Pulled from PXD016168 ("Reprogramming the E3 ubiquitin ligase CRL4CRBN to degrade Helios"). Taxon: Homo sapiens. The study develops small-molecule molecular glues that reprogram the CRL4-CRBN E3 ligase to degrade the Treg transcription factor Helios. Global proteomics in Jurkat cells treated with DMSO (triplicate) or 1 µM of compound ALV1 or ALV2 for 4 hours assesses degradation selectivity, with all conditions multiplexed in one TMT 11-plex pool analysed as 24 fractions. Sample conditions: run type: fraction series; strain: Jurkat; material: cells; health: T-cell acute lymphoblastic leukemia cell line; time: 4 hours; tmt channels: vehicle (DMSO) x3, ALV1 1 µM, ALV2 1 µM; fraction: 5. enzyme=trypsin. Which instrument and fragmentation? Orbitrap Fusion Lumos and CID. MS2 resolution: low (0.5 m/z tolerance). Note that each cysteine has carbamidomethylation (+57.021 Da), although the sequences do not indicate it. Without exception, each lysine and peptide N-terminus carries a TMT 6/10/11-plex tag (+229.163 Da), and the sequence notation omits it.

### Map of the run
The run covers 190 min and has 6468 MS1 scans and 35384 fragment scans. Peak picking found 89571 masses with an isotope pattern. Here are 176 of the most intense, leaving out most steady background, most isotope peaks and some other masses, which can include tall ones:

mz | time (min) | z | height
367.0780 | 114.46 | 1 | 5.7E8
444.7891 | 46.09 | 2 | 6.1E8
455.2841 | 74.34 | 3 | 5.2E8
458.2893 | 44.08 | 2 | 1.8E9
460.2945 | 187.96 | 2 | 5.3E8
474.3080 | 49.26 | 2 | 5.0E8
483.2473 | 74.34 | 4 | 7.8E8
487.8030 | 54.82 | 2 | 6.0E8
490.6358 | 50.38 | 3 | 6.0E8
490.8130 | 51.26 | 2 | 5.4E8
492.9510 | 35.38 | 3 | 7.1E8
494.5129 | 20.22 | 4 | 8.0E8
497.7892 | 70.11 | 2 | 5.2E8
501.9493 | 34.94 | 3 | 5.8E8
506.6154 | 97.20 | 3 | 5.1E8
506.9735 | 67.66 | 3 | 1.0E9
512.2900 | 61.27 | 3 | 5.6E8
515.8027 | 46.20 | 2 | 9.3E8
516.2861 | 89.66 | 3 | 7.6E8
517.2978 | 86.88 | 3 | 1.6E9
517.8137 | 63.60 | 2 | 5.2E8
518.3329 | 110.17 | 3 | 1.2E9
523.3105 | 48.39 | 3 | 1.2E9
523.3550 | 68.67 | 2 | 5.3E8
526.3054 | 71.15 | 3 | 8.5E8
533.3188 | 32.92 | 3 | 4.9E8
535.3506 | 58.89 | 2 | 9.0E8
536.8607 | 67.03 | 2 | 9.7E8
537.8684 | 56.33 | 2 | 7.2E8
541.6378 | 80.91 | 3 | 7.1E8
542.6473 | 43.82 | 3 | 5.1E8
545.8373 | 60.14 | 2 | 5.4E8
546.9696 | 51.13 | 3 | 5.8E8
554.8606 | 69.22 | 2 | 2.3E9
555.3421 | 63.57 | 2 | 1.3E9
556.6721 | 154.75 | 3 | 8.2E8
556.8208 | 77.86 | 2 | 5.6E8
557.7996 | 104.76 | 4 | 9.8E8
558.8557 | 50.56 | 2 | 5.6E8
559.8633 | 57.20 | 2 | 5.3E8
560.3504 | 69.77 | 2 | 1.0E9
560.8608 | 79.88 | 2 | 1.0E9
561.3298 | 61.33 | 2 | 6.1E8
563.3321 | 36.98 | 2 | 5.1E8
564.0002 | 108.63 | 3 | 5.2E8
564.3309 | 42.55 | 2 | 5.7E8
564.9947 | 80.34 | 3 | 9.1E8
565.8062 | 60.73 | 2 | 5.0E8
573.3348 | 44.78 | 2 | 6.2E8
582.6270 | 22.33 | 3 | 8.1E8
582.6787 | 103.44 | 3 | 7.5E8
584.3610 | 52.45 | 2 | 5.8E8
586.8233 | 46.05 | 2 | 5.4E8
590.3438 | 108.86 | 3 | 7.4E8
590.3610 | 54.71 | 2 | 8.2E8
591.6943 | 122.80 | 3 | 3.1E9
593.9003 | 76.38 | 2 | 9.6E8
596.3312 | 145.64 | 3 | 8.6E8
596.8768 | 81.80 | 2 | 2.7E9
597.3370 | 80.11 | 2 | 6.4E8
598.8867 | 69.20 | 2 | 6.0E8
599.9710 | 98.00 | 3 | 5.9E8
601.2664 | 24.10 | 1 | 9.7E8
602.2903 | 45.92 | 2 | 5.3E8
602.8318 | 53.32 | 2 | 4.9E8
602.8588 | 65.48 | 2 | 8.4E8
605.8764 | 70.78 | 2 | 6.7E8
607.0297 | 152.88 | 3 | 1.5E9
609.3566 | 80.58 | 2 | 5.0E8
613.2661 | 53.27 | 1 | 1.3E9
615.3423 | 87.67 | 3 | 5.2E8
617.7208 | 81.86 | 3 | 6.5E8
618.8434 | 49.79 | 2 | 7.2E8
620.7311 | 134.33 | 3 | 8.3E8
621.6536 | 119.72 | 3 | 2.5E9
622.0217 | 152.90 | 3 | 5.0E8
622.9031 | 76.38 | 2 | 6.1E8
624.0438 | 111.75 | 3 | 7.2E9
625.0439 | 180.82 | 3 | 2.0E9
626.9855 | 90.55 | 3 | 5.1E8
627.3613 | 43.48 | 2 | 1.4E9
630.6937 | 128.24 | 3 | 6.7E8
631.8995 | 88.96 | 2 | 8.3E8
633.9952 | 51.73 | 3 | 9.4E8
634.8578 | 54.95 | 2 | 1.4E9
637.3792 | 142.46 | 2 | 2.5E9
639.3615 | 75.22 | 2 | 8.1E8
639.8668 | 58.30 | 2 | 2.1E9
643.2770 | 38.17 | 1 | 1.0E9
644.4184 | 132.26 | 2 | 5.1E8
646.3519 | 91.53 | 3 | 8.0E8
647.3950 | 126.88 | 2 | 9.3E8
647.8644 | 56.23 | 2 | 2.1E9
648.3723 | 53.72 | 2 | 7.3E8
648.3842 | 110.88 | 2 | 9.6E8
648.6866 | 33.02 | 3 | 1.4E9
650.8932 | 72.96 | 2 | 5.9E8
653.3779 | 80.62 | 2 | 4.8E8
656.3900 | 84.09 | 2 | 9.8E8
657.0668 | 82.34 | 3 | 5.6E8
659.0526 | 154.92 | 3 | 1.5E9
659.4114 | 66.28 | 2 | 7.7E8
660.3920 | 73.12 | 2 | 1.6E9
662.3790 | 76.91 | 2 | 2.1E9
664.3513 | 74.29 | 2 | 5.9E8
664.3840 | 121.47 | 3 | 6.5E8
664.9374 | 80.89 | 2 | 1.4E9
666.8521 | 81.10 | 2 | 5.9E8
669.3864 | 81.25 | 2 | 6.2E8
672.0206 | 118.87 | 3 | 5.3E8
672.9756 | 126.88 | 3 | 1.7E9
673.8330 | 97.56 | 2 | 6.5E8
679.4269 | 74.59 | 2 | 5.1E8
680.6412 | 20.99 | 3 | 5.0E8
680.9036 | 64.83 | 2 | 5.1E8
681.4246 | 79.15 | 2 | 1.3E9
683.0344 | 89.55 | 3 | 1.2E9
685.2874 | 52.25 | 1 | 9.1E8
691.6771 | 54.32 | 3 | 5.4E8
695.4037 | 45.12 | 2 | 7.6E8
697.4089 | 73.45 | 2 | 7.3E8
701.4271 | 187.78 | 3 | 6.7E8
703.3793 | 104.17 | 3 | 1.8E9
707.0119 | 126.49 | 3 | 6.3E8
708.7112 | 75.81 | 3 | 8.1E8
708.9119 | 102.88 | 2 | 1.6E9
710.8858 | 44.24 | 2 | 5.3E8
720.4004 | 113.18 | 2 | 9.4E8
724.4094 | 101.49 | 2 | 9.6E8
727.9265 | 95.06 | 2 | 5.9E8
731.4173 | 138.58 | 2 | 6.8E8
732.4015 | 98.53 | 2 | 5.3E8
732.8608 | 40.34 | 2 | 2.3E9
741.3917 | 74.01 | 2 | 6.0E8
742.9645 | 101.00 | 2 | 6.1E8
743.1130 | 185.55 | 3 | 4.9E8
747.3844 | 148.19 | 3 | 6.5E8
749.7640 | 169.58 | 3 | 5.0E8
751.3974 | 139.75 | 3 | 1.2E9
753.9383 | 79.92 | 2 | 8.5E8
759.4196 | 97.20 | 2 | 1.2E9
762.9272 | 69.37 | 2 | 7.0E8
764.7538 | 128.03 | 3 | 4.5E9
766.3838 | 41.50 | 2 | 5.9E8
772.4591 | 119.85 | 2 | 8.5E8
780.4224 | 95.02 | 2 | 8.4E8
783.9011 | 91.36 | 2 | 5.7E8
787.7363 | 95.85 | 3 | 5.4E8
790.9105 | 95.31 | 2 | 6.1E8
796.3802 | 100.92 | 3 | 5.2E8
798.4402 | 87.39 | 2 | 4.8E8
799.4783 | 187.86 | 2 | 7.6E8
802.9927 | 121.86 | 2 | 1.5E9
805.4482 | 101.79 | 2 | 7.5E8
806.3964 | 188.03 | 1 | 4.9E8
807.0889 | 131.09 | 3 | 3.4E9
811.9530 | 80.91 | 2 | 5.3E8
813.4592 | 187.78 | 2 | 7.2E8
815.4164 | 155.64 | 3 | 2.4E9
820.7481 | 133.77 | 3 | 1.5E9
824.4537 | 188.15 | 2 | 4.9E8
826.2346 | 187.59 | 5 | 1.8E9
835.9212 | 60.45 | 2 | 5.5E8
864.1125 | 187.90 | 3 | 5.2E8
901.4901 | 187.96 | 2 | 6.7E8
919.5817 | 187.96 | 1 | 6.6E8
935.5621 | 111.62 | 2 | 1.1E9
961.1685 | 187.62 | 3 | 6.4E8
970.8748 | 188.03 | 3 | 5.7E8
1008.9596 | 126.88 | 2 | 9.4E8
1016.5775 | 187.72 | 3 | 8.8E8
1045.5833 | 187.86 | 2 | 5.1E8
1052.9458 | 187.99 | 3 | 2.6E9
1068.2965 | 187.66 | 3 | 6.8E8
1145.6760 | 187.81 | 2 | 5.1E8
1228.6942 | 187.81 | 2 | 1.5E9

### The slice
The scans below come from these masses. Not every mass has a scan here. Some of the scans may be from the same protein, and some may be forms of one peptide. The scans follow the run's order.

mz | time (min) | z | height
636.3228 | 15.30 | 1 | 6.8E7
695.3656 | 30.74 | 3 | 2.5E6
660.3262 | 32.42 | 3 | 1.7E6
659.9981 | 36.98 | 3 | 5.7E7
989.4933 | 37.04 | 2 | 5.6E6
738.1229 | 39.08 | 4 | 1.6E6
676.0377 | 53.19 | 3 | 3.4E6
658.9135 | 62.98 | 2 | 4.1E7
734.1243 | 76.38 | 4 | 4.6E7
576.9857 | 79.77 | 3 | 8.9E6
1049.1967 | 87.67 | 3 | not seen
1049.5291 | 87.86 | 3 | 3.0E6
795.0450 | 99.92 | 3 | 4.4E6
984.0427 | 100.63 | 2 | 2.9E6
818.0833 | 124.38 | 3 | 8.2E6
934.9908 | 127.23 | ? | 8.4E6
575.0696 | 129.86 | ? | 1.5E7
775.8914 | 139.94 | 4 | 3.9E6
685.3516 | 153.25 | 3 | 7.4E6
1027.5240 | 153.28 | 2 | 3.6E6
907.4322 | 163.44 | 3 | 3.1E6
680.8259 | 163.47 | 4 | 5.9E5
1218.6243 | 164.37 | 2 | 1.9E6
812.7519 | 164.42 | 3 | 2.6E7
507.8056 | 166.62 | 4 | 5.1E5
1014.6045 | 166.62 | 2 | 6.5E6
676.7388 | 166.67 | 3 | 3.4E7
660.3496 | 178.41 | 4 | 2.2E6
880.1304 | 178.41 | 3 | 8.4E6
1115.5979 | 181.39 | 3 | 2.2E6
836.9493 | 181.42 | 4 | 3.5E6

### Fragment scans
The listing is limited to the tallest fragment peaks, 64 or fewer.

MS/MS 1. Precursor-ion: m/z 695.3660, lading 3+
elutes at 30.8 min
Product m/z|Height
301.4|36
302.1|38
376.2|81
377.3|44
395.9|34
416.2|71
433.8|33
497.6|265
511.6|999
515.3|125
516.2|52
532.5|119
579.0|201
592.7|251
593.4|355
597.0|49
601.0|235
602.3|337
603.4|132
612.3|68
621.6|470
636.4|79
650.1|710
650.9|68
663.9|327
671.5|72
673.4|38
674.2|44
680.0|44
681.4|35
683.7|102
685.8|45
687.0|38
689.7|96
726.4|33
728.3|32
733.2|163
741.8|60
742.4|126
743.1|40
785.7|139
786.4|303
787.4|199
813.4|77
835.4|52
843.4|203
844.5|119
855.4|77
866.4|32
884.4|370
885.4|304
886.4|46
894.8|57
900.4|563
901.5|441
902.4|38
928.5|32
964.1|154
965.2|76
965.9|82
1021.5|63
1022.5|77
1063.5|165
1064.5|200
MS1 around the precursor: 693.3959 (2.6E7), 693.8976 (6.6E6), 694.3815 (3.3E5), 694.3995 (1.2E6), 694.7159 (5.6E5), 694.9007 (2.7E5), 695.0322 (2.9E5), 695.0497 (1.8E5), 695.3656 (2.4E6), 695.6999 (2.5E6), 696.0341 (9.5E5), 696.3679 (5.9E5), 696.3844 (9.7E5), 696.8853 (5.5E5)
First choice: GEVPGGSAHYGGPSPEK 99%
Annotated peaks:
b9²⁺ 511.6
b12²⁺ 650.1
y7 900.4
b11²⁺ 621.6
b8 884.4
y3 602.3
y5 786.4
b10²⁺ 592.7
y9²⁺ 601.0
y6 843.4
y5 M+1 787.4
y8 1063.5
y14²⁺ 785.7
y3 M+1 603.4
b3 515.3
y8²⁺ 532.5
y6 M+1 844.5
y1 376.2
y10²⁺ 636.4
b7 813.4
b2 416.2
b4 612.3
b9 1021.5
b14²⁺ 741.8
b3 M+1 516.2
y11²⁺ 680.0
b6 726.4
b8-H2O 866.4

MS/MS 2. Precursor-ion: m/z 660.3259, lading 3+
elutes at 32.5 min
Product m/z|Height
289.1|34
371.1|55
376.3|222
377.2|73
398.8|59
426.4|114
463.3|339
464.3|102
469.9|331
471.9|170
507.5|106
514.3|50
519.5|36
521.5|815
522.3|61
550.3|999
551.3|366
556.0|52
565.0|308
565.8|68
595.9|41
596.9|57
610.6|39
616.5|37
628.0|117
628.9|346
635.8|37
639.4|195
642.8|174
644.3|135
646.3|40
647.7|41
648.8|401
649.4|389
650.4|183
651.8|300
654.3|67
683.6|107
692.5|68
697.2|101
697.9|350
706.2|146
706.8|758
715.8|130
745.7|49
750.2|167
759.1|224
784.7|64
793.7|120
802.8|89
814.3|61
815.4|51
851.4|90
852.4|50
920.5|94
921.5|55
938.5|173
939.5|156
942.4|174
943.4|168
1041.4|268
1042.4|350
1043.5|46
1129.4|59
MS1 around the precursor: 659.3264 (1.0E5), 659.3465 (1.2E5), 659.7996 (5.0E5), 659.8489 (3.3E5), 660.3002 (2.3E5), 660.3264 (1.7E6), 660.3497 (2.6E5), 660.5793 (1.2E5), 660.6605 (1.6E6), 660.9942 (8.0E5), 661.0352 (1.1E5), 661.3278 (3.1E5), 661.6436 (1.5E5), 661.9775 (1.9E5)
First choice: CYTCQVSN(+0.98)SVSSK 90%
Annotated peaks:
y3 550.3
b6²⁺ 521.5
y4 649.4
y3 M+1 551.3
y2 463.3
y7²⁺ 469.9
b7²⁺ 565.0
b6 1041.4
b11²⁺ 759.1
y1 376.3
y4 M+1 650.4
b5 942.4
y7 938.5
y6²⁺ 426.4
y2 M+1 464.3
y7-H2O 920.5
y6 851.4
b12²⁺ 802.8
y1 M+1 377.2
b4 814.3
y6 M+1 852.4
y8²⁺ 519.5

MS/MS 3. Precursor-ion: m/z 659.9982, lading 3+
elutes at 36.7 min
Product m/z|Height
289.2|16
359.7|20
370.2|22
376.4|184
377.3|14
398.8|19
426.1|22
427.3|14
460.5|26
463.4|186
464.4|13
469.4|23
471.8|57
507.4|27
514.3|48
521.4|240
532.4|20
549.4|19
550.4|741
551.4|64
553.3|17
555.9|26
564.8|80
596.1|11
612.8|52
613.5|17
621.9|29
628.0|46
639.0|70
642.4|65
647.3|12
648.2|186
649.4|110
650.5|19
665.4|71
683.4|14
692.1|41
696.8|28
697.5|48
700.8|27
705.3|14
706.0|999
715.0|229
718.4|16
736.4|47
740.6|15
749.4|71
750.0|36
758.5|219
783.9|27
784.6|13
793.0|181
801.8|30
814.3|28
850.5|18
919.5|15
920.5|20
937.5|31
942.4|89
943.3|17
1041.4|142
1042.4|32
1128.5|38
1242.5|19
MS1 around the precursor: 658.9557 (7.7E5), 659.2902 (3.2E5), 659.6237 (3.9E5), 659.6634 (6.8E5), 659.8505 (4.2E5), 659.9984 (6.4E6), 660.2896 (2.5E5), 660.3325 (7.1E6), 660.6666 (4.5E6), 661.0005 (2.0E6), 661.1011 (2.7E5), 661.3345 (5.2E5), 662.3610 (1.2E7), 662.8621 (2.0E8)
Compared with scan 2, the neutral mass is about 0.98 Da lighter. The peaks in common include that scan's b5, b6, b6²⁺, b7²⁺, y1, y2, y3 and y6²⁺.
First choice: CYTCQVSNSVSSK 99%
Annotated peaks:
b10-H2O²⁺ 706.0
y3 550.4
b6²⁺ 521.4
b10²⁺ 715.0
b11²⁺ 758.5
y2 463.4
y1 376.4
b12-H2O²⁺ 793.0
b6 1041.4
b5 942.4
b7²⁺ 564.8
b11-H2O²⁺ 749.4
b9²⁺ 665.4
y3 M+1 551.4
b8-H2O²⁺ 612.8
y5 736.4
b7 1128.5
b6 M+1 1042.4
y7 937.5
b12²⁺ 801.8
b8²⁺ 621.9
b4 814.3
b7-H2O²⁺ 555.9
y7²⁺ 469.4
y6²⁺ 426.1
y6 850.5
b5 M+1 943.3
y1 M+1 377.3
y2 M+1 464.4

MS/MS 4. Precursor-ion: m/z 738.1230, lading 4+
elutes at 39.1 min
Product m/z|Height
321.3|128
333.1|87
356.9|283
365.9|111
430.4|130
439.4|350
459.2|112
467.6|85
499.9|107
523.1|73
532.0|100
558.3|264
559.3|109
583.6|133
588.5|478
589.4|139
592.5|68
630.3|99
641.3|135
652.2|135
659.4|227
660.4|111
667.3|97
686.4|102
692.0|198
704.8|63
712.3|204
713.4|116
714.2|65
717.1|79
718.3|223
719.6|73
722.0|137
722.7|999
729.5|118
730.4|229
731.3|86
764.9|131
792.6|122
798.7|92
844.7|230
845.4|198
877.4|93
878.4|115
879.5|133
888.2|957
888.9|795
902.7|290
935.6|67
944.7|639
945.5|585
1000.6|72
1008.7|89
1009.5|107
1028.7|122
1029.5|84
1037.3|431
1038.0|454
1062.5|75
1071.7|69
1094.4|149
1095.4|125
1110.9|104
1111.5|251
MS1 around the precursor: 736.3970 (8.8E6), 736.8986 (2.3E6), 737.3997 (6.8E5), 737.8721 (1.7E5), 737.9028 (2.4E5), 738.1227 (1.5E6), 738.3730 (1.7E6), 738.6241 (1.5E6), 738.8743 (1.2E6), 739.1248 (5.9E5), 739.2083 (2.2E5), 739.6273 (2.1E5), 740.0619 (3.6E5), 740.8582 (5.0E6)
First choice: ASAVTAM(+15.99)GQLSSQGLHAPTSPEHAEAR 99%
Annotated peaks:
y17²⁺ 888.2
y18²⁺ 944.7
b10²⁺ 588.5
y20²⁺ 1037.3
b7²⁺ 439.4
b4 558.3
y16²⁺ 844.7
b6 730.4
b5 659.4
y6 712.3
y20³⁺ 692.0
y10 1094.4
y10 M+1 1095.4
y6 M+1 713.4
y8-H2O 878.4
b3 459.2
b5 M+1 660.4
b4 M+1 559.3
b7 877.4
y19²⁺ 1008.7
b6 M+1 731.3
b9 1062.5
y17³⁺ 592.5
y18-H2O²⁺ 935.6

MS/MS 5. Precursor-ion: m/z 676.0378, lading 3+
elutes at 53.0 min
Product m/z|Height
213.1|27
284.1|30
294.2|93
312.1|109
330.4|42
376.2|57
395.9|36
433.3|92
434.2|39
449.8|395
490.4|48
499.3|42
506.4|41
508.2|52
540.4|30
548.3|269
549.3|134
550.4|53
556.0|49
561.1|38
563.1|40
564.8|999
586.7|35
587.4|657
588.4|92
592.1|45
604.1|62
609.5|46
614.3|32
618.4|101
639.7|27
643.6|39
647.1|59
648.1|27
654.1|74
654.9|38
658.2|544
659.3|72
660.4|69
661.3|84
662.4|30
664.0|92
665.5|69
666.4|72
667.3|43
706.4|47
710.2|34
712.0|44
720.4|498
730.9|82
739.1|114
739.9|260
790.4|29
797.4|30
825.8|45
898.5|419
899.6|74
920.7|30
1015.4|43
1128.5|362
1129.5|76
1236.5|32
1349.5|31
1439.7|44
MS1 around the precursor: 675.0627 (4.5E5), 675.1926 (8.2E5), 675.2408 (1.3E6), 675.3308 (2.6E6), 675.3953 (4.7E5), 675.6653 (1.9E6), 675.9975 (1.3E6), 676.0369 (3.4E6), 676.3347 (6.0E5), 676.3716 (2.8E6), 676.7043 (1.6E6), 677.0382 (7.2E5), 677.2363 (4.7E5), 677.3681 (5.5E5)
First choice: QQQEGTNLPDVPNK 99%
Annotated peaks:
b8²⁺ 564.8
y3 587.4
b11²⁺ 720.4
y6 898.5
y6²⁺ 449.8
b8 1128.5
y3²⁺ 294.2
y3 M+1 588.4
b8 M+1 1129.5
y6 M+1 899.6
y1 376.2
b8-H2O²⁺ 556.0
y2 490.4
b11 1439.7
b7 1015.4
a1 330.4
b7-H2O²⁺ 499.3
y7²⁺ 506.4
b3 614.3

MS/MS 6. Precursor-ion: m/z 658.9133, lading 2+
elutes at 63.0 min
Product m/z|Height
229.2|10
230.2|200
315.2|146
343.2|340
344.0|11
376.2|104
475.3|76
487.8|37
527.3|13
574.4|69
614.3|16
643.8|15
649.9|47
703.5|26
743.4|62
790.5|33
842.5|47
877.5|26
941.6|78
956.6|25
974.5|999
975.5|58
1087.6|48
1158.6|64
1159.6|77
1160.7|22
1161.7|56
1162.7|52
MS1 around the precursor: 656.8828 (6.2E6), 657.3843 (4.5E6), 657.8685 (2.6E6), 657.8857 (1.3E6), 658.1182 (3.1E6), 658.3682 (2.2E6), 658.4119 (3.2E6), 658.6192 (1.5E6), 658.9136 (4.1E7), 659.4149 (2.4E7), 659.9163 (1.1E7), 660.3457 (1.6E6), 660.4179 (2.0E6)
First choice: LPSSEVVK 99%
Annotated peaks:
y7 974.5
b1 343.2
a1 315.2
y1 376.2
b7 941.6
y2 475.3
y3 574.4
b5 743.4
y7 M+1 975.5
b6 842.5
parent-H2O²⁺ 649.9
y7²⁺ 487.8
y5 790.5
y4 703.5
y6 877.5
y7-H2O 956.6
b4 614.3
b3 527.3

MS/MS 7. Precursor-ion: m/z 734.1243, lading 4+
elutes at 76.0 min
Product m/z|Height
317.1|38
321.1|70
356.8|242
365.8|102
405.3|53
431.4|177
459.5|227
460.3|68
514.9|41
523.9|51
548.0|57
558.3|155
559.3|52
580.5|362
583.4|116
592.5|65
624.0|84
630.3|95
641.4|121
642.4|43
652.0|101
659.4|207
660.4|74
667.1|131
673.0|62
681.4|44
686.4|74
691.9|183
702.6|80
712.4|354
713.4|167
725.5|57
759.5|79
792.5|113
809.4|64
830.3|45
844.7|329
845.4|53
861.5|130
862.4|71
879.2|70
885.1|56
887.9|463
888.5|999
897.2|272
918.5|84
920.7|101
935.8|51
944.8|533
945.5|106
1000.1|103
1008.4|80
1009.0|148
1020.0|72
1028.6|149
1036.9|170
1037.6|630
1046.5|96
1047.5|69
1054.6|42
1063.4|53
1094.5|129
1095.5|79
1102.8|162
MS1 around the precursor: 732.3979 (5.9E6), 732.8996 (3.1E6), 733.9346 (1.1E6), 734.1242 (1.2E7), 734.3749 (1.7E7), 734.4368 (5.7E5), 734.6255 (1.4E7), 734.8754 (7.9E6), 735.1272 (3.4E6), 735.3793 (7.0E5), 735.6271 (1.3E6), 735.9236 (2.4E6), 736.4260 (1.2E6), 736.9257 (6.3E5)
Relative to scan 4, the neutral mass is about 15.99 Da lighter. The peaks in common include that scan's b5, y6, y10, y16²⁺, y17²⁺, y18²⁺, y20²⁺ and y20³⁺. Shifted by that mass, divided by the ion's charge: scan 4's b7 to 861.5, b9 to 1046.5, b10²⁺ to 580.5.
First choice: ASAVTAMGQLSSQGLHAPTSPEHAEAR 99%
Annotated peaks:
y18²⁺ 944.8
y17²⁺ 887.9
b10²⁺ 580.5
y6 712.4
y16²⁺ 844.7
y6²⁺ 356.8
b5 659.4
y20³⁺ 691.9
b7²⁺ or a3 431.4
y20²⁺ 1036.9
y6 M+1 713.4
y21²⁺ or b21-H2O²⁺ 1102.8
b4 558.3
b9-H2O 1028.6
b7 861.5
y10 1094.5
b5-H2O 641.4
y11²⁺ or y5 583.4
b17²⁺ or b26³⁺ 920.7
y12²⁺ 652.0
b9 1046.5
y18³⁺ 630.3
b11²⁺ or y18-H2O³⁺ 624.0
b8 918.5
y10 M+1 1095.5
b5 M+1 660.4
b7 M+1 862.4
b9 M+1 1047.5
y7 809.4
b16²⁺ 885.1
y7²⁺ 405.3
b4 M+1 559.3
b5-H2O M+1 642.4

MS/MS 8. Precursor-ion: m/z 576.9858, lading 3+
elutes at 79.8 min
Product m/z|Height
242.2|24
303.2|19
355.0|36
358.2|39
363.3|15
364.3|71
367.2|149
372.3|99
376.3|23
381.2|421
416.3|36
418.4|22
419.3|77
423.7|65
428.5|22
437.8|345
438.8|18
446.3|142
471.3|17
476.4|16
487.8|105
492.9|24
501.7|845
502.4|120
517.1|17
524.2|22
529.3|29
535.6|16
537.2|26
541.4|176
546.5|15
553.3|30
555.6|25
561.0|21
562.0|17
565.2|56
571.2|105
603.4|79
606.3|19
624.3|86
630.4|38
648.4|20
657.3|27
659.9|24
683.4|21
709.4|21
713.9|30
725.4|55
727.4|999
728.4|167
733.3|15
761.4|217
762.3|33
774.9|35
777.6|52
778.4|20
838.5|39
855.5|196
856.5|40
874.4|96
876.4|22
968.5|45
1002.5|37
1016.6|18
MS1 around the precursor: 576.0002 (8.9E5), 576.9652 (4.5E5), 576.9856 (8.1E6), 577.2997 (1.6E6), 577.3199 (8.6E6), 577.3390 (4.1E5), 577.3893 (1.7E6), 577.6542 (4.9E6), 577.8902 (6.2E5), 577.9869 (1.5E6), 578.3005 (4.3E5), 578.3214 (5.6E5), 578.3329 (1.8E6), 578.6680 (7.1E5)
First choice: CFSHLQPTLLQR 99%
Annotated peaks:
y6 727.4
b6²⁺ 501.7
b4²⁺ 381.2
b5²⁺ 437.8
b4 761.4
y7 855.5
b7-H2O²⁺ 541.4
y6 M+1 728.4
parent-H2O³⁺ 571.2
b4-H2O²⁺ 372.3
b5 874.4
b3 624.3
y6²⁺ 364.3
y8 968.5
y7-NH3 838.5
y5 630.4
b6 1002.5
y3 416.3
b4 M+1 762.3
y9²⁺ 553.3
b10²⁺ 713.9
y4 529.3
b9²⁺ 657.3
b2 537.2
y6-H2O 709.4
y2 303.2

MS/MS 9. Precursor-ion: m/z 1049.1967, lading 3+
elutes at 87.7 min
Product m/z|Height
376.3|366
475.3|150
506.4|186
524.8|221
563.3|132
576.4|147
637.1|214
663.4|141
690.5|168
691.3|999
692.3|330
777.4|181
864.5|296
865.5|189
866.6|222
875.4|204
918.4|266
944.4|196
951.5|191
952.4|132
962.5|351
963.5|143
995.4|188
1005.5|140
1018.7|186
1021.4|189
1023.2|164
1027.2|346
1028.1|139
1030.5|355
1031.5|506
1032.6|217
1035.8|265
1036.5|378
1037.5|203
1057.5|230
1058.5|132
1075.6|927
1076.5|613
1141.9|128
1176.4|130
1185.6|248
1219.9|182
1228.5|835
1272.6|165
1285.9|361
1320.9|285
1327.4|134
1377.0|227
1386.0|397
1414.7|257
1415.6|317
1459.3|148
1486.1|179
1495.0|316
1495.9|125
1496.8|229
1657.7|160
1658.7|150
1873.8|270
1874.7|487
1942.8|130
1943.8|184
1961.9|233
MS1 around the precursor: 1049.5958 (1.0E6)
First choice: FEGQPSSLPLENETDSHPSSSNTVK 99%
Annotated peaks:
b4 691.3
b8 1075.6
b21²⁺ or y21²⁺ 1228.5
b8 M+1 1076.5
y8-NH3 1031.5
b24²⁺ 1386.0
y17²⁺ 1036.5
y1 376.3
b22²⁺ 1285.9
y8-H2O 1030.5
b7 962.5
y17-H2O²⁺ 1027.2
b4 M+1 692.3
y6 864.5
y23²⁺ 1320.9
b15 1873.8
b11 1414.7
y9 1185.6
b8-H2O 1057.5
y14²⁺ 866.6
y8²⁺ 524.8
y8-NH3 M+1 1032.6
b6 875.4
b7-H2O 944.4
y7 951.5
y6 M+1 865.5
b2 506.4
y5 777.4
y4 690.5
y10 1272.6
b13 1657.7
y2 475.3
b13 M+1 1658.7
y3 576.4
b7 M+1 963.5
a4 663.4
y7 M+1 952.4
b3 563.3
b19²⁺ 1141.9

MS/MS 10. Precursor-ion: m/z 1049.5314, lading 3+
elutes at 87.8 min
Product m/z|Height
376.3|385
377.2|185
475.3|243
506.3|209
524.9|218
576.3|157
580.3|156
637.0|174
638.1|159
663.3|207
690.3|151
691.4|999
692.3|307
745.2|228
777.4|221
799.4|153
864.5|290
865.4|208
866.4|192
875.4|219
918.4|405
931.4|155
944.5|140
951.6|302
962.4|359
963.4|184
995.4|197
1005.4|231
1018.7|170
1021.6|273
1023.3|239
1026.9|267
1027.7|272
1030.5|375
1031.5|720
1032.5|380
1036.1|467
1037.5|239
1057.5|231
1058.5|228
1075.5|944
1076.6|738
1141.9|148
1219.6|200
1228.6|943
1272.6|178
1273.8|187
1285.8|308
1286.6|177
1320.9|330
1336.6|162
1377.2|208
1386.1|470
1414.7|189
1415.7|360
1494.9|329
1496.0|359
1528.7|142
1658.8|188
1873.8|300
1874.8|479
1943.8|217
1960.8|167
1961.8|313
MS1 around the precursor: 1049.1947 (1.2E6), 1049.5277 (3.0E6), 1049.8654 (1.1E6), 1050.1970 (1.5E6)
First choice: FEGQPSSLPLENETDSHPSSSNTVK isolated at M+1 98%
Annotated peaks:
b4 691.4
b8 1075.5
b21²⁺ or y21²⁺ 1228.6
b8 M+1 1076.6
b24²⁺ 1386.1
y17²⁺ 1036.1
y1 376.3
y8-H2O 1030.5
b7 962.4
y23²⁺ 1320.9
b22²⁺ or b10 1285.8
b4 M+1 692.3
y7 951.6
b15 1873.8
y6 864.5
y2 475.3
b8-H2O 1057.5
y12²⁺ 745.2
y5 777.4
b6 875.4
y8²⁺ 524.9
b2 506.3
y6 M+1 865.4
a4 663.3
b11 1414.7
b7 M+1 963.4
y10 1272.6
y10²⁺ 637.0
b16 1960.8
b23²⁺ 1336.6
y3 576.3
y15²⁺ 931.4
y4 690.3
b19²⁺ 1141.9
b12 1528.7
b7-H2O 944.5

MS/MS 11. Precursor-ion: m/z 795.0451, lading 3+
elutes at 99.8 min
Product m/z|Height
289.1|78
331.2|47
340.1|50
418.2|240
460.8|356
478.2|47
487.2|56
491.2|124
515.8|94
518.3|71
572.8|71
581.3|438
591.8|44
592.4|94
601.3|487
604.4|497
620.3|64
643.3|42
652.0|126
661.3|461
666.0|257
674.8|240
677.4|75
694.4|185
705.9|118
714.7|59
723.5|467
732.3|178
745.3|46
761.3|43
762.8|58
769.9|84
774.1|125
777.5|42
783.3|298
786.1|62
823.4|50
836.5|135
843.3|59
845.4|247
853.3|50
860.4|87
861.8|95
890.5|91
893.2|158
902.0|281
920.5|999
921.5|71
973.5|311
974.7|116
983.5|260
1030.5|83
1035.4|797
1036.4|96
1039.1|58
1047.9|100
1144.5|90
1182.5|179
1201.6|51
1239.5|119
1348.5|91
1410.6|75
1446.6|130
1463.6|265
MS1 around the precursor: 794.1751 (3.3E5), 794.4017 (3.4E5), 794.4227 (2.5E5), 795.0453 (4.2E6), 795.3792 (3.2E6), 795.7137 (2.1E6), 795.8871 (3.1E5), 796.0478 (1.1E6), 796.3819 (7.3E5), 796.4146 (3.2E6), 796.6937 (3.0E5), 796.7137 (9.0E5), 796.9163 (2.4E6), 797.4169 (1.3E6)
First choice: TCIGPSQGNGFDPELYEGGR 99%
Annotated peaks:
y8 920.5
y9 1035.4
b3 604.4
b10²⁺ 601.3
b12-H2O²⁺ 723.5
b4 661.3
y5 581.3
y8²⁺ 460.8
b7 973.5
b15²⁺ 902.0
b12 1463.6
b16²⁺ 983.5
b11-H2O²⁺ 666.0
b6 or b14²⁺ 845.4
b11²⁺ 674.8
y4 418.2
y6 694.4
y10 1182.5
b12²⁺ 732.3
b15-H2O²⁺ 893.2
b14-H2O²⁺ 836.5
b12-NH3 1446.6
b2 491.2
y11 1239.5
y13²⁺ 705.9
b7 M+1 974.7
b17²⁺ 1047.9
y9 M+1 1036.4
y16²⁺ 861.8
b8²⁺ 515.8
y17²⁺ 890.5
b11 1348.5
b9 1144.5
y14²⁺ 769.9
b8 1030.5
y3 289.1
y13 1410.6
b9²⁺ 572.8
y9²⁺ 518.3
y8 M+1 921.5
y11²⁺ 620.3
b17-H2O²⁺ 1039.1
b7²⁺ 487.2
b10 1201.6
y7 823.4
b1 331.2
y10²⁺ 591.8
b4-H2O 643.3

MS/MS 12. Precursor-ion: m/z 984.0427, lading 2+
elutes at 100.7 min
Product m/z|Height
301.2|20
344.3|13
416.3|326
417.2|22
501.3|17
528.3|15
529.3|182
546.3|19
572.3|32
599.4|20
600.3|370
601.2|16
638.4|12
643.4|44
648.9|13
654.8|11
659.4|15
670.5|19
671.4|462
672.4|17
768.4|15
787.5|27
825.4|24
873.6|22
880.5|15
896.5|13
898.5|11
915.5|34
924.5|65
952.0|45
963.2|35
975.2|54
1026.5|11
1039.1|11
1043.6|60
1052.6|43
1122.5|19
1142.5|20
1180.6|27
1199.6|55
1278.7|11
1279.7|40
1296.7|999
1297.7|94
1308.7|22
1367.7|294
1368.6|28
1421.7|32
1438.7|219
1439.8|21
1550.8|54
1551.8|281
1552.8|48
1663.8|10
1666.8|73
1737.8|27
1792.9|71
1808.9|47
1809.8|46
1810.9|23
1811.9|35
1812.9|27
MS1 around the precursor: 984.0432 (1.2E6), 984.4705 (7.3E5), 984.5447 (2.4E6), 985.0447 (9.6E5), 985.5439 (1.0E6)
First choice: ADLAAPGVQQQLELER 99%
Annotated peaks:
y11 1296.7
b5 671.4
b4 600.3
b2 416.3
y12 1367.7
y14 1551.8
y13 1438.7
b3 529.3
y11 M+1 1297.7
y15 1666.8
b15 1792.9
b8 924.5
y8 1043.6
y10 1199.6
b13 1550.8
parent-H2O²⁺ 975.2
y14 M+1 1552.8
a5 643.4
b9 1052.6
y11-NH3 1279.7
y7 915.5
a4 572.3
y12 M+1 1368.6
b10 1180.6
y6 787.5
b7 825.4
y3 417.2
b11 1308.7
y13 M+1 1439.8
b1 301.2
y4 546.3
a3 501.3
b5 M+1 672.4
b4 M+1 601.2
y5 659.4
b6 768.4
y11-H2O 1278.7

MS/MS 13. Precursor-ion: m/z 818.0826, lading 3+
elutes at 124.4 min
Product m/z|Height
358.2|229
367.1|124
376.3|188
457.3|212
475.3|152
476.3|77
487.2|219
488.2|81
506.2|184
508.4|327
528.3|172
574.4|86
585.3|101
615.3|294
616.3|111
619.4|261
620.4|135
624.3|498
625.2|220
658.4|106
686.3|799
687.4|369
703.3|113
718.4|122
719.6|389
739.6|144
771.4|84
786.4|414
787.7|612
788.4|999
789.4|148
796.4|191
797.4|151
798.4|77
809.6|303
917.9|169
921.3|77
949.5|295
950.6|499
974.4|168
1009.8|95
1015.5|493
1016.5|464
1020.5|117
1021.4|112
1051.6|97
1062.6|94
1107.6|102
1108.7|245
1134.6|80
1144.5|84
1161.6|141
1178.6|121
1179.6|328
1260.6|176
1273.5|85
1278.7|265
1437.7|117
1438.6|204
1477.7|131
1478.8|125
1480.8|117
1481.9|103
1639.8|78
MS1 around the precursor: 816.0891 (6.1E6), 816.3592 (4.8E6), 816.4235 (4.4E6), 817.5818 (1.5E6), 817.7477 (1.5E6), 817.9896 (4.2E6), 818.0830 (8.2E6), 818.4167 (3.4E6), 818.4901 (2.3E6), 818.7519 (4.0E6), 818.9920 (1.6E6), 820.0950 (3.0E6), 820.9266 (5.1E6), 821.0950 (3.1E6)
First choice: AGEQAQPPGDQEPEAVLAM(+15.99)LR 99%
Annotated peaks:
b5 686.3
y9 1015.5
a6 786.4
b12²⁺ 719.6
b5 M+1 687.4
y9²⁺ 508.4
b4 615.3
y5 619.4
b2 358.2
b3 487.2
b6-H2O 796.4
y4 506.2
b16²⁺ 917.9
y7 789.4
y5 M+1 620.4
y6 718.4
b12 1437.7
b4 M+1 616.3
a5 658.4
b18²⁺ 1009.8
y14²⁺ or y7-H2O 771.4
y10 1144.5

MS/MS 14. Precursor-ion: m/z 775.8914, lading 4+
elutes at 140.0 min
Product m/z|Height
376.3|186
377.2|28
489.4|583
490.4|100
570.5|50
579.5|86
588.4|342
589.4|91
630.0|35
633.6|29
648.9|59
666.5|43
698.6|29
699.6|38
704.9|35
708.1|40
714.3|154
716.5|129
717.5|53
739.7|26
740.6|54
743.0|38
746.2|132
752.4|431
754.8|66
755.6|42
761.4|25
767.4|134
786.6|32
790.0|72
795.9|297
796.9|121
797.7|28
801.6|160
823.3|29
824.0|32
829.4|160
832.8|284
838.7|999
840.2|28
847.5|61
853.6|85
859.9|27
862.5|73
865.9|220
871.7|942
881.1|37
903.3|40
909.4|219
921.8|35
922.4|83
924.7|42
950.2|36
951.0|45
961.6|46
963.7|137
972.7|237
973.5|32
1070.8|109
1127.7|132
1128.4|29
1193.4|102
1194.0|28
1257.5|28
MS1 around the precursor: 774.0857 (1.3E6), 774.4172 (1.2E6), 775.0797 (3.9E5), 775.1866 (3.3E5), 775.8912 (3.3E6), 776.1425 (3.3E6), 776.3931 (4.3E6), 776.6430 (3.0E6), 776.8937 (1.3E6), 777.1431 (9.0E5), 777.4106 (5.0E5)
First choice: DCWSTCTLSHDIHTPVNMQVLK 99%
Annotated peaks:
b19³⁺ 838.7
b20³⁺ 871.7
y2 489.4
b17³⁺ 752.4
y3 588.4
b18³⁺ 795.9
b21³⁺ 909.4
y1 376.3
y5-H2O 829.4
b16³⁺ 714.3
b14-H2O²⁺ 963.7
b17²⁺ 1127.7
y4 716.5
b16²⁺ 1070.8
b18²⁺ 1193.4
y2 M+1 490.4
y3 M+1 589.4
y8²⁺ 579.5
b12²⁺ 853.6
y5 847.5
y4 M+1 717.5
y6 961.6
y14²⁺ 924.7
y13²⁺ 881.1
y9²⁺ 630.0
y1 M+1 377.2

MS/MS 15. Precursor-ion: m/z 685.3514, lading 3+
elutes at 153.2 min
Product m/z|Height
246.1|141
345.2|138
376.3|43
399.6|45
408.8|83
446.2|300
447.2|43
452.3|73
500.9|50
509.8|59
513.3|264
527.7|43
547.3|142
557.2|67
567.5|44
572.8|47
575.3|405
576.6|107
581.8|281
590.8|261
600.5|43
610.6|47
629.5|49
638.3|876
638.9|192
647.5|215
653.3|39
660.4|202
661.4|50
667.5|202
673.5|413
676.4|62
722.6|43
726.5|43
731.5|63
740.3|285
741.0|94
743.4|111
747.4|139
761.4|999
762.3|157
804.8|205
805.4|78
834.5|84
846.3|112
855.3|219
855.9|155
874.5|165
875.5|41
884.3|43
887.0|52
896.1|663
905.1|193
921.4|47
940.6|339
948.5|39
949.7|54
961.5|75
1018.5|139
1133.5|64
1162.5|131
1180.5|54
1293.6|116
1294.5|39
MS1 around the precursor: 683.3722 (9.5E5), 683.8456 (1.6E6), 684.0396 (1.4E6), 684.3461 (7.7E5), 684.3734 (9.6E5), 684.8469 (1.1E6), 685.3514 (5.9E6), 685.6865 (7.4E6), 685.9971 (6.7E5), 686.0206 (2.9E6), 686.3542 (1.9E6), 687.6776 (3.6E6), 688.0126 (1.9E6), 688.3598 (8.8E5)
First choice: SPVFSSSDGSLWETVAR 99%
Annotated peaks:
y6 761.4
b11-H2O²⁺ 638.3
b15-H2O²⁺ 896.1
y5 575.3
b16²⁺ 940.6
y4 446.2
b12²⁺ 740.3
b10-H2O²⁺ 581.8
b3 513.3
b10²⁺ 590.8
b14²⁺ 855.3
b11²⁺ 647.5
b13²⁺ 804.8
b4 660.4
b15²⁺ 905.1
y7 874.5
y6 M+1 762.3
b9²⁺ 547.3
y2 246.1
y9 1018.5
b5 747.4
y3 345.2
b10-H2O 1162.5
b11 1293.6
y6-H2O 743.4
b6 834.5
y8 961.5
y10 1133.5
b12-H2O²⁺ 731.5
b10 1180.5
b4 M+1 661.4
y9-H2O²⁺ 500.9
b7 921.4
y10²⁺ 567.5
y4 M+1 447.2
y7 M+1 875.5
b11 M+1 1294.5

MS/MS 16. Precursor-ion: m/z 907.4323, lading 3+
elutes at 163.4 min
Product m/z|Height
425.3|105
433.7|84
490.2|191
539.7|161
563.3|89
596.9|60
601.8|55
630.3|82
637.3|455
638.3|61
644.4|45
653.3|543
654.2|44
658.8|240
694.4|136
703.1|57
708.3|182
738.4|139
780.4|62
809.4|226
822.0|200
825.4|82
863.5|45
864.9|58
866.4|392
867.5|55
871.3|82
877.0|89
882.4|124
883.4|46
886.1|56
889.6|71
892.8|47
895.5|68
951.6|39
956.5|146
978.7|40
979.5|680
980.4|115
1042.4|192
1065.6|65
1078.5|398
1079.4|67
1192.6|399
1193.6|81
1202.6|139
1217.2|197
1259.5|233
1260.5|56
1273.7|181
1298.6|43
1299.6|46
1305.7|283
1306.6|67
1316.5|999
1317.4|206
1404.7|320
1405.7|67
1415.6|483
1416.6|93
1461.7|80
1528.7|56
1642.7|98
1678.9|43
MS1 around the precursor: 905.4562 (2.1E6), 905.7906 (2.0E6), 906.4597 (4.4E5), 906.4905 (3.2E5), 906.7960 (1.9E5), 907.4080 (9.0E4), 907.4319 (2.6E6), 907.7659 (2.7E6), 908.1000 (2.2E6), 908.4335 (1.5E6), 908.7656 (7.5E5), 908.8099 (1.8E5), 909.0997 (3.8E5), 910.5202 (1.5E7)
First choice: DFAMDGLVNIVGGCCGSTPDHIR 99%
Annotated peaks:
y12 1316.5
b7 979.5
b10²⁺ 653.3
y13 1415.6
y5 637.3
b9 1192.6
b8 1078.5
b6 866.4
b11 1404.7
b10 1305.7
y12²⁺ 658.8
y11 1259.5
b5 809.4
y12 M+1 1317.4
y15²⁺ 822.0
b21²⁺ 1217.2
y9 1042.4
b7²⁺ 490.2
y13²⁺ 708.3
b22²⁺ 1273.7
b8²⁺ 539.7
y18²⁺ 956.5
y6 738.4
y10 1202.6
b4 694.4
y8 882.4
b7 M+1 980.4
y3 425.3
y15 1642.7
y13 M+1 1416.6
b3 563.3
b6²⁺ or y12-H2O³⁺ 433.7
y11²⁺ 630.3
y7 825.4
y16²⁺ 871.3
b9 M+1 1193.6
b12 1461.7
b11 M+1 1405.7
b10 M+1 1306.6
y5 M+1 638.3
b9²⁺ 596.9
b11²⁺ 703.1
y14 1528.7
y11 M+1 1260.5
y10²⁺ 601.8
b6 M+1 867.5
y12-NH3 1299.6
y8 M+1 883.4
y12-H2O 1298.6
b14 1678.9

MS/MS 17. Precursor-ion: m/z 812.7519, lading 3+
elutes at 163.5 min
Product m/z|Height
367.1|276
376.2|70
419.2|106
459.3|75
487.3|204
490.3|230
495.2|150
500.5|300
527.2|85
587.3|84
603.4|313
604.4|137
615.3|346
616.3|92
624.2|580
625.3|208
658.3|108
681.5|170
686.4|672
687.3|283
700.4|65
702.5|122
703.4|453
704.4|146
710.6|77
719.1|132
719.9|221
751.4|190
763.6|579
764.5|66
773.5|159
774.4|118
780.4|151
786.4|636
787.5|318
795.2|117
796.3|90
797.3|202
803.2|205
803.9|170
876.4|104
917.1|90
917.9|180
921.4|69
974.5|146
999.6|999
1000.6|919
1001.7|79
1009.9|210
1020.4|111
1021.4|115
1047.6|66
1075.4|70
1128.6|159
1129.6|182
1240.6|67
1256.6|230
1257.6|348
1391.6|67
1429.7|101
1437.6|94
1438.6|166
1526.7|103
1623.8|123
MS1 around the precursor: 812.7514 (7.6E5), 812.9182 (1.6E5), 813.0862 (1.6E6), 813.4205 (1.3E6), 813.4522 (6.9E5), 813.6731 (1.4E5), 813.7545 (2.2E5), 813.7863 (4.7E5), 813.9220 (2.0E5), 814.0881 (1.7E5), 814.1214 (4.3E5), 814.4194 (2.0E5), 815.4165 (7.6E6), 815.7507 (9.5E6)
Against scan 13, the neutral mass is about 15.99 Da lighter. Recurring here: scan 13's b3, b4, b12, b16²⁺ and b18²⁺. Moved by the same mass: that scan's y4 to 490.3, y5 to 603.4, y6 to 702.5, y7 to 773.5, y9 to 999.6.
First choice: AGEQAQPPGDQEPEAVLAMLR 99%
Annotated peaks:
y9 999.6
y12²⁺ or b5 686.4
a6 786.4
y14²⁺ 763.6
b4 615.3
y5 603.4
y9²⁺ 500.5
y11 1256.6
y4 490.3
b18²⁺ 1009.9
b3 487.3
b6-NH3 797.3
b16²⁺ 917.9
y7 773.5
y10 1128.6
y5 M+1 604.4
y6 702.5
a5 658.3
y3 419.2
y16²⁺ 876.4
b12 1437.6
b4 M+1 616.3
a4 587.3
a3 459.3
b19²⁺ 1075.4
b9-H2O 1047.6

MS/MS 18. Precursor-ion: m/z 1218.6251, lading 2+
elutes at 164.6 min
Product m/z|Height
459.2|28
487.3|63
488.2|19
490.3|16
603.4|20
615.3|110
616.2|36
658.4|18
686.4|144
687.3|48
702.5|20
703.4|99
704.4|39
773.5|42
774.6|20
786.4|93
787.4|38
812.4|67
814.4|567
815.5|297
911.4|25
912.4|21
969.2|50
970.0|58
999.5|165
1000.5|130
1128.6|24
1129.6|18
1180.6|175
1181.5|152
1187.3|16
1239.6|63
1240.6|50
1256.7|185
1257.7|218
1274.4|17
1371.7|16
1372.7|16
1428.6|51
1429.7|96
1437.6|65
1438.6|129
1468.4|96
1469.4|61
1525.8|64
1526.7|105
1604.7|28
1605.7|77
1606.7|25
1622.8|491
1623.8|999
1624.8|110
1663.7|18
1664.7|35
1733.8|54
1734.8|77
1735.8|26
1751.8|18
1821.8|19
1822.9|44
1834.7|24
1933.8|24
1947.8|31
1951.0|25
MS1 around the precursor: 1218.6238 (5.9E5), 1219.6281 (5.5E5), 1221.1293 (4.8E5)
Same neutral mass as scan 17, in a different charge state. Recurring here: that scan's b12, y4, y5, y6, y7, y9, y10 and y11.
First choice: AGEQAQPPGDQEPEAVLAMLR 99%
Annotated peaks:
b6 814.4
y15 1622.8
b6 M+1 815.5
y11 1256.7
b10 1180.6
y9 999.5
b10 M+1 1181.5
b5 686.4
y9 M+1 1000.5
b4 615.3
a6 786.4
y15-NH3 1605.7
b15 1734.8
b12 1437.6
y14 1525.8
b3 487.3
y11-NH3 1239.6
y16-NH3 1733.8
y13 1428.6
y11-NH3 M+1 1240.6
b5 M+1 687.3
y7 773.5
b4 M+1 616.2
y15-H2O 1604.7
a3 459.2
b15 M+1 1735.8
y15-NH3 M+1 1606.7
y10 1128.6
y5 603.4
y7 M+1 774.6
y6 702.5
b3 M+1 488.2
y10 M+1 1129.6
a5 658.4
y12 M+1 1372.7
y12 1371.7
y4 490.3

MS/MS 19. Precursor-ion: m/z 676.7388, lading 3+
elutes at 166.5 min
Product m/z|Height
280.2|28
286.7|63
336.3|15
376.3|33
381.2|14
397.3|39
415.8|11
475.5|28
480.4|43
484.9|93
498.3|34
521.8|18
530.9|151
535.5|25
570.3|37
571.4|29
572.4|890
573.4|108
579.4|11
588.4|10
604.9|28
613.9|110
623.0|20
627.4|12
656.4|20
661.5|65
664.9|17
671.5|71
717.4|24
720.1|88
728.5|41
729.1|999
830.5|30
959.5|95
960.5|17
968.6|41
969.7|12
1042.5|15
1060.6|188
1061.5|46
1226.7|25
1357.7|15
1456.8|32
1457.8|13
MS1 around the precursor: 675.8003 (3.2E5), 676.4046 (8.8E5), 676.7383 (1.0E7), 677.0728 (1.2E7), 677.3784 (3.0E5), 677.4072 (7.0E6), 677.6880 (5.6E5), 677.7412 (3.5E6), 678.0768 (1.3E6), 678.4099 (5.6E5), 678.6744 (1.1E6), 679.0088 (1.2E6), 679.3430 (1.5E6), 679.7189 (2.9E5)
First choice: STGLELETPSLVPVK 99%
Annotated peaks:
b12²⁺ 729.1
y3 572.4
b8 1060.6
b8²⁺ 530.9
b10-H2O²⁺ 613.9
y3 M+1 573.4
b7 959.5
y7²⁺ 484.9
b12-H2O²⁺ 720.1
y4 671.5
y3²⁺ 286.7
b8 M+1 1061.5
b7²⁺ 480.4
y7 968.6
y1 376.3
b12 1456.8
b6 830.5
b10-H2O 1226.7
y8²⁺ 535.5
b5 717.4
y10²⁺ 656.4
b10²⁺ 623.0
b7 M+1 960.5
b11 1357.7
b12 M+1 1457.8
y7 M+1 969.7
b4 588.4

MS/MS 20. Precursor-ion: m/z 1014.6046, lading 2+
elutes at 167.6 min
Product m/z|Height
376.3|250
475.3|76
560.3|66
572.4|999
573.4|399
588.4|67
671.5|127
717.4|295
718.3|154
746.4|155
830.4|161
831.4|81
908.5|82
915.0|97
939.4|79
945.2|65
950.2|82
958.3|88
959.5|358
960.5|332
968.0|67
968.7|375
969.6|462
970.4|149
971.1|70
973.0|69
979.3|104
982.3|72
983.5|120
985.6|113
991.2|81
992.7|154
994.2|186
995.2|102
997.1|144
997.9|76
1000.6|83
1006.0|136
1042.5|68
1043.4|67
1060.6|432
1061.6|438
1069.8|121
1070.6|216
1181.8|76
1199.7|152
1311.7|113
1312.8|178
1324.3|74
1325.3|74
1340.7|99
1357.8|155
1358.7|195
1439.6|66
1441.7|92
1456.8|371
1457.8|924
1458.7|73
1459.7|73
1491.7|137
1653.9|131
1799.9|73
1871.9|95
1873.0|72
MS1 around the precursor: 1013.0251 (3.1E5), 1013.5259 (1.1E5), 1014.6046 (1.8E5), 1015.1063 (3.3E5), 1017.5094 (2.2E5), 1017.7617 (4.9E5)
The same neutral mass as scan 19, in a different charge state. Recurring here: that scan's b7, b8, b11, b12, y1, y3, y4 and y7.
First choice: STGLELETPSLVPVK 99%
Annotated peaks:
y3 572.4
b8 1060.6
y3 M+1 573.4
y7 968.7
b12 1456.8
b7 959.5
b5 717.4
y1 376.3
b6 830.4
b11 1357.8
b5 M+1 718.3
y4 671.5
y8 1069.8
y10 1311.7
b6 M+1 831.4
y9-NH3 1181.8
b8-H2O 1042.5
b4 588.4
a4 560.3

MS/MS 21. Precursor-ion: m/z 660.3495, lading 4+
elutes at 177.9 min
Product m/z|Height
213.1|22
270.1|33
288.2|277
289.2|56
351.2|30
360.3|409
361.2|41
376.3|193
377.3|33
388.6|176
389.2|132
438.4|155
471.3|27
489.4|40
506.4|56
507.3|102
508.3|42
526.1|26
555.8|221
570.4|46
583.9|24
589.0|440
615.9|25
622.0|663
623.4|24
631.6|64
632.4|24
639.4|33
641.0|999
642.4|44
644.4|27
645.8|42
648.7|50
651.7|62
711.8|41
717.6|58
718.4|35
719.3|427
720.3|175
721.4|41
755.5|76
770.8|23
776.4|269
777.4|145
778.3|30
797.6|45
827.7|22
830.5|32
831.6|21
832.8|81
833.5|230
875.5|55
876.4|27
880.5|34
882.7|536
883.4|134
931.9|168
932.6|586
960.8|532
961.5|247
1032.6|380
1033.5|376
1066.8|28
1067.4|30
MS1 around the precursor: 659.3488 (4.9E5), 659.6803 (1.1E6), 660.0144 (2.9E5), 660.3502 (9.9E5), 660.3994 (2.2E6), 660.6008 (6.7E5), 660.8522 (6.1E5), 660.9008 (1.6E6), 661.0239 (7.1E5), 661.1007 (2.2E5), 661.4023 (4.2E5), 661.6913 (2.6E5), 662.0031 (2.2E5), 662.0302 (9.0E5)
First choice: IETDHWPGPPSFAVVGPDMK 99%
Annotated peaks:
b14²⁺ 882.7
b16²⁺ 960.8
y4 719.3
y4²⁺ 360.3
y5 776.4
y1 376.3
y5²⁺ 388.6
y4 M+1 720.3
b15²⁺ 931.9
y6²⁺ 438.4
y5 M+1 777.4
y2 507.3
b13²⁺ 832.8
y6 875.5
y2 M+1 508.3
y2-H2O 489.4
y1 M+1 377.3
y6 M+1 876.4

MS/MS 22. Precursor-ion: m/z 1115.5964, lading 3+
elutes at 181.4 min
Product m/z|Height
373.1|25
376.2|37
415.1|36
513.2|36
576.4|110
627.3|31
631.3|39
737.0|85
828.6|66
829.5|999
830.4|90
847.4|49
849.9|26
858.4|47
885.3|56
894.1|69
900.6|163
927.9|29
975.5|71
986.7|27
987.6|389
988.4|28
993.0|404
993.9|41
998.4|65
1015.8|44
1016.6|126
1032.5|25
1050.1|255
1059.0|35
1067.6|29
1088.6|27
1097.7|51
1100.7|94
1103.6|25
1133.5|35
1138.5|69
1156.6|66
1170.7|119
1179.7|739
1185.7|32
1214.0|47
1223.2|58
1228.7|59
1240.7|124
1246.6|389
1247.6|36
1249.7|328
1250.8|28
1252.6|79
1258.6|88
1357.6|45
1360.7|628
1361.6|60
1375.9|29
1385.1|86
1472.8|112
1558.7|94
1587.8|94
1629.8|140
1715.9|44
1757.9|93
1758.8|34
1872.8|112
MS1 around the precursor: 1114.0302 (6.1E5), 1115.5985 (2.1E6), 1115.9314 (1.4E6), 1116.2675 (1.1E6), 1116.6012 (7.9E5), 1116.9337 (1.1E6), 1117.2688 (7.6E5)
First choice: GSVSASEQGTLNPTAQDPFQLSAPGVSLK 99%
Annotated peaks:
y6 829.5
b21²⁺ 1179.7
b12 1360.7
y17²⁺ 993.0
y8 987.6
b11 1246.6
y22²⁺ 1249.7
y18²⁺ or b19-H2O²⁺ 1050.1
y7 900.6
b15 1629.8
y22-H2O²⁺ 1240.7
b21-H2O²⁺ 1170.7
b17 1872.8
y12 1472.8
y3 576.4
y13 1587.8
b14 1558.7
y9 1100.7
b16 1757.9
y6 M+1 830.4
b23²⁺ 1258.6
b26²⁺ 1385.1
y12²⁺ 737.0
b8 975.5
y15²⁺ 894.1
b12 M+1 1361.6
y10 1228.7
b22²⁺ 1223.2
y19-H2O²⁺ 1097.7
b7 847.4
y14²⁺ 858.4
y24²⁺ 1357.6
y14 1715.9
b5 631.3
y1 376.2
b11 M+1 1247.6
b19²⁺ 1059.0
b10 1133.5
b16 M+1 1758.8
y21²⁺ 1185.7
y11 1375.9
y8 M+1 988.4
b9 1032.5

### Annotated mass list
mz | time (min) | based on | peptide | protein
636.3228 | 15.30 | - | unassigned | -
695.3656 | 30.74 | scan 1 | GEVPGGSAHYGGPSPEK | RECQL5
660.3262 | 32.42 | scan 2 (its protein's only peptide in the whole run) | CYTCQVSN(+0.98)SVSSK | CD48 (rests on one peptide)
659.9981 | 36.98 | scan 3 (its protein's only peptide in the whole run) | CYTCQVSNSVSSK | CD48 (rests on one peptide)
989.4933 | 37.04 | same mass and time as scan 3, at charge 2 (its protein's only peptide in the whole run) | CYTCQVSNSVSSK | CD48 (rests on one peptide)
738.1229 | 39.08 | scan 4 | ASAVTAM(+15.99)GQLSSQGLHAPTSPEHAEAR | BRAT1
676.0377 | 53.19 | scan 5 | QQQEGTNLPDVPNK | ZNF462
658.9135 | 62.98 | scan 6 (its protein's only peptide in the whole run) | LPSSEVVK | TIFA (rests on one peptide)
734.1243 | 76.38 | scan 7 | ASAVTAMGQLSSQGLHAPTSPEHAEAR | BRAT1
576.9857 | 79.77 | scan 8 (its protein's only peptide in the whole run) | CFSHLQPTLLQR | PHF13 (rests on one peptide)
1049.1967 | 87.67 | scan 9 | FEGQPSSLPLENETDSHPSSSNTVK | ZNF462
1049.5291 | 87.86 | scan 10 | FEGQPSSLPLENETDSHPSSSNTVK isolated at M+1 | ZNF462
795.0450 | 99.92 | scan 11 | TCIGPSQGNGFDPELYEGGR | RECQL5
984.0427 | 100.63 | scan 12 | ADLAAPGVQQQLELER | PKN1
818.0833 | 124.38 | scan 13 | AGEQAQPPGDQEPEAVLAM(+15.99)LR | BRAT1
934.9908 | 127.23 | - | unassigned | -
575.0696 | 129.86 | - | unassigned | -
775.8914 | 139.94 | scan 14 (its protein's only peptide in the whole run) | DCWSTCTLSHDIHTPVNMQVLK | ZC3HAV1L (rests on one peptide)
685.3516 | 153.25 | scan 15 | SPVFSSSDGSLWETVAR | BRAT1
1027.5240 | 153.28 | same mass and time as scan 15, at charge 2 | SPVFSSSDGSLWETVAR | BRAT1
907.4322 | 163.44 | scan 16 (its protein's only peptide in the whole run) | DFAMDGLVNIVGGCCGSTPDHIR | MTR (rests on one peptide)
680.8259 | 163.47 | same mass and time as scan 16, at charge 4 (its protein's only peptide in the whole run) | DFAMDGLVNIVGGCCGSTPDHIR | MTR (rests on one peptide)
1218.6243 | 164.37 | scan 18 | AGEQAQPPGDQEPEAVLAMLR | BRAT1
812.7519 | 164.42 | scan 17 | AGEQAQPPGDQEPEAVLAMLR | BRAT1
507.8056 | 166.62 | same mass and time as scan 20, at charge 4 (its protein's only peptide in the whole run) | STGLELETPSLVPVK | PPP1R10 (rests on one peptide)
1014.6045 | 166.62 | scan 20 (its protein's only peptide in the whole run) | STGLELETPSLVPVK | PPP1R10 (rests on one peptide)
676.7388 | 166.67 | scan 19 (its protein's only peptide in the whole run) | STGLELETPSLVPVK | PPP1R10 (rests on one peptide)
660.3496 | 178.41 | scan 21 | IETDHWPGPPSFAVVGPDMK | ABLIM1
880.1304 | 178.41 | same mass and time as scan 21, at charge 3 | IETDHWPGPPSFAVVGPDMK | ABLIM1
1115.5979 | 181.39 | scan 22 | GSVSASEQGTLNPTAQDPFQLSAPGVSLK | RECQL5
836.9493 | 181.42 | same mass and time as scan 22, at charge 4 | GSVSASEQGTLNPTAQDPFQLSAPGVSLK | RECQL5

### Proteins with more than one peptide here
- Scans 1, 11 and 22: 3 peptides of ATP-dependent DNA helicase Q5 (RECQL5, O94762). These scans cover residues 456-475, 714-730 and 885-913 of its 991 residues.
- Scans 4, 7, 13, 15, 17 and 18: 3 peptides of Integrator complex assembly factor BRAT1 (BRAT1, Q6PJG6). These scans cover residues 269-285, 563-589 and 757-777 of its 821 residues.
- Scans 5, 9 and 10: 2 peptides of Zinc finger protein 462 (ZNF462, Q96JM2). These scans cover residues 278-291 and 632-656 of its 2506 residues.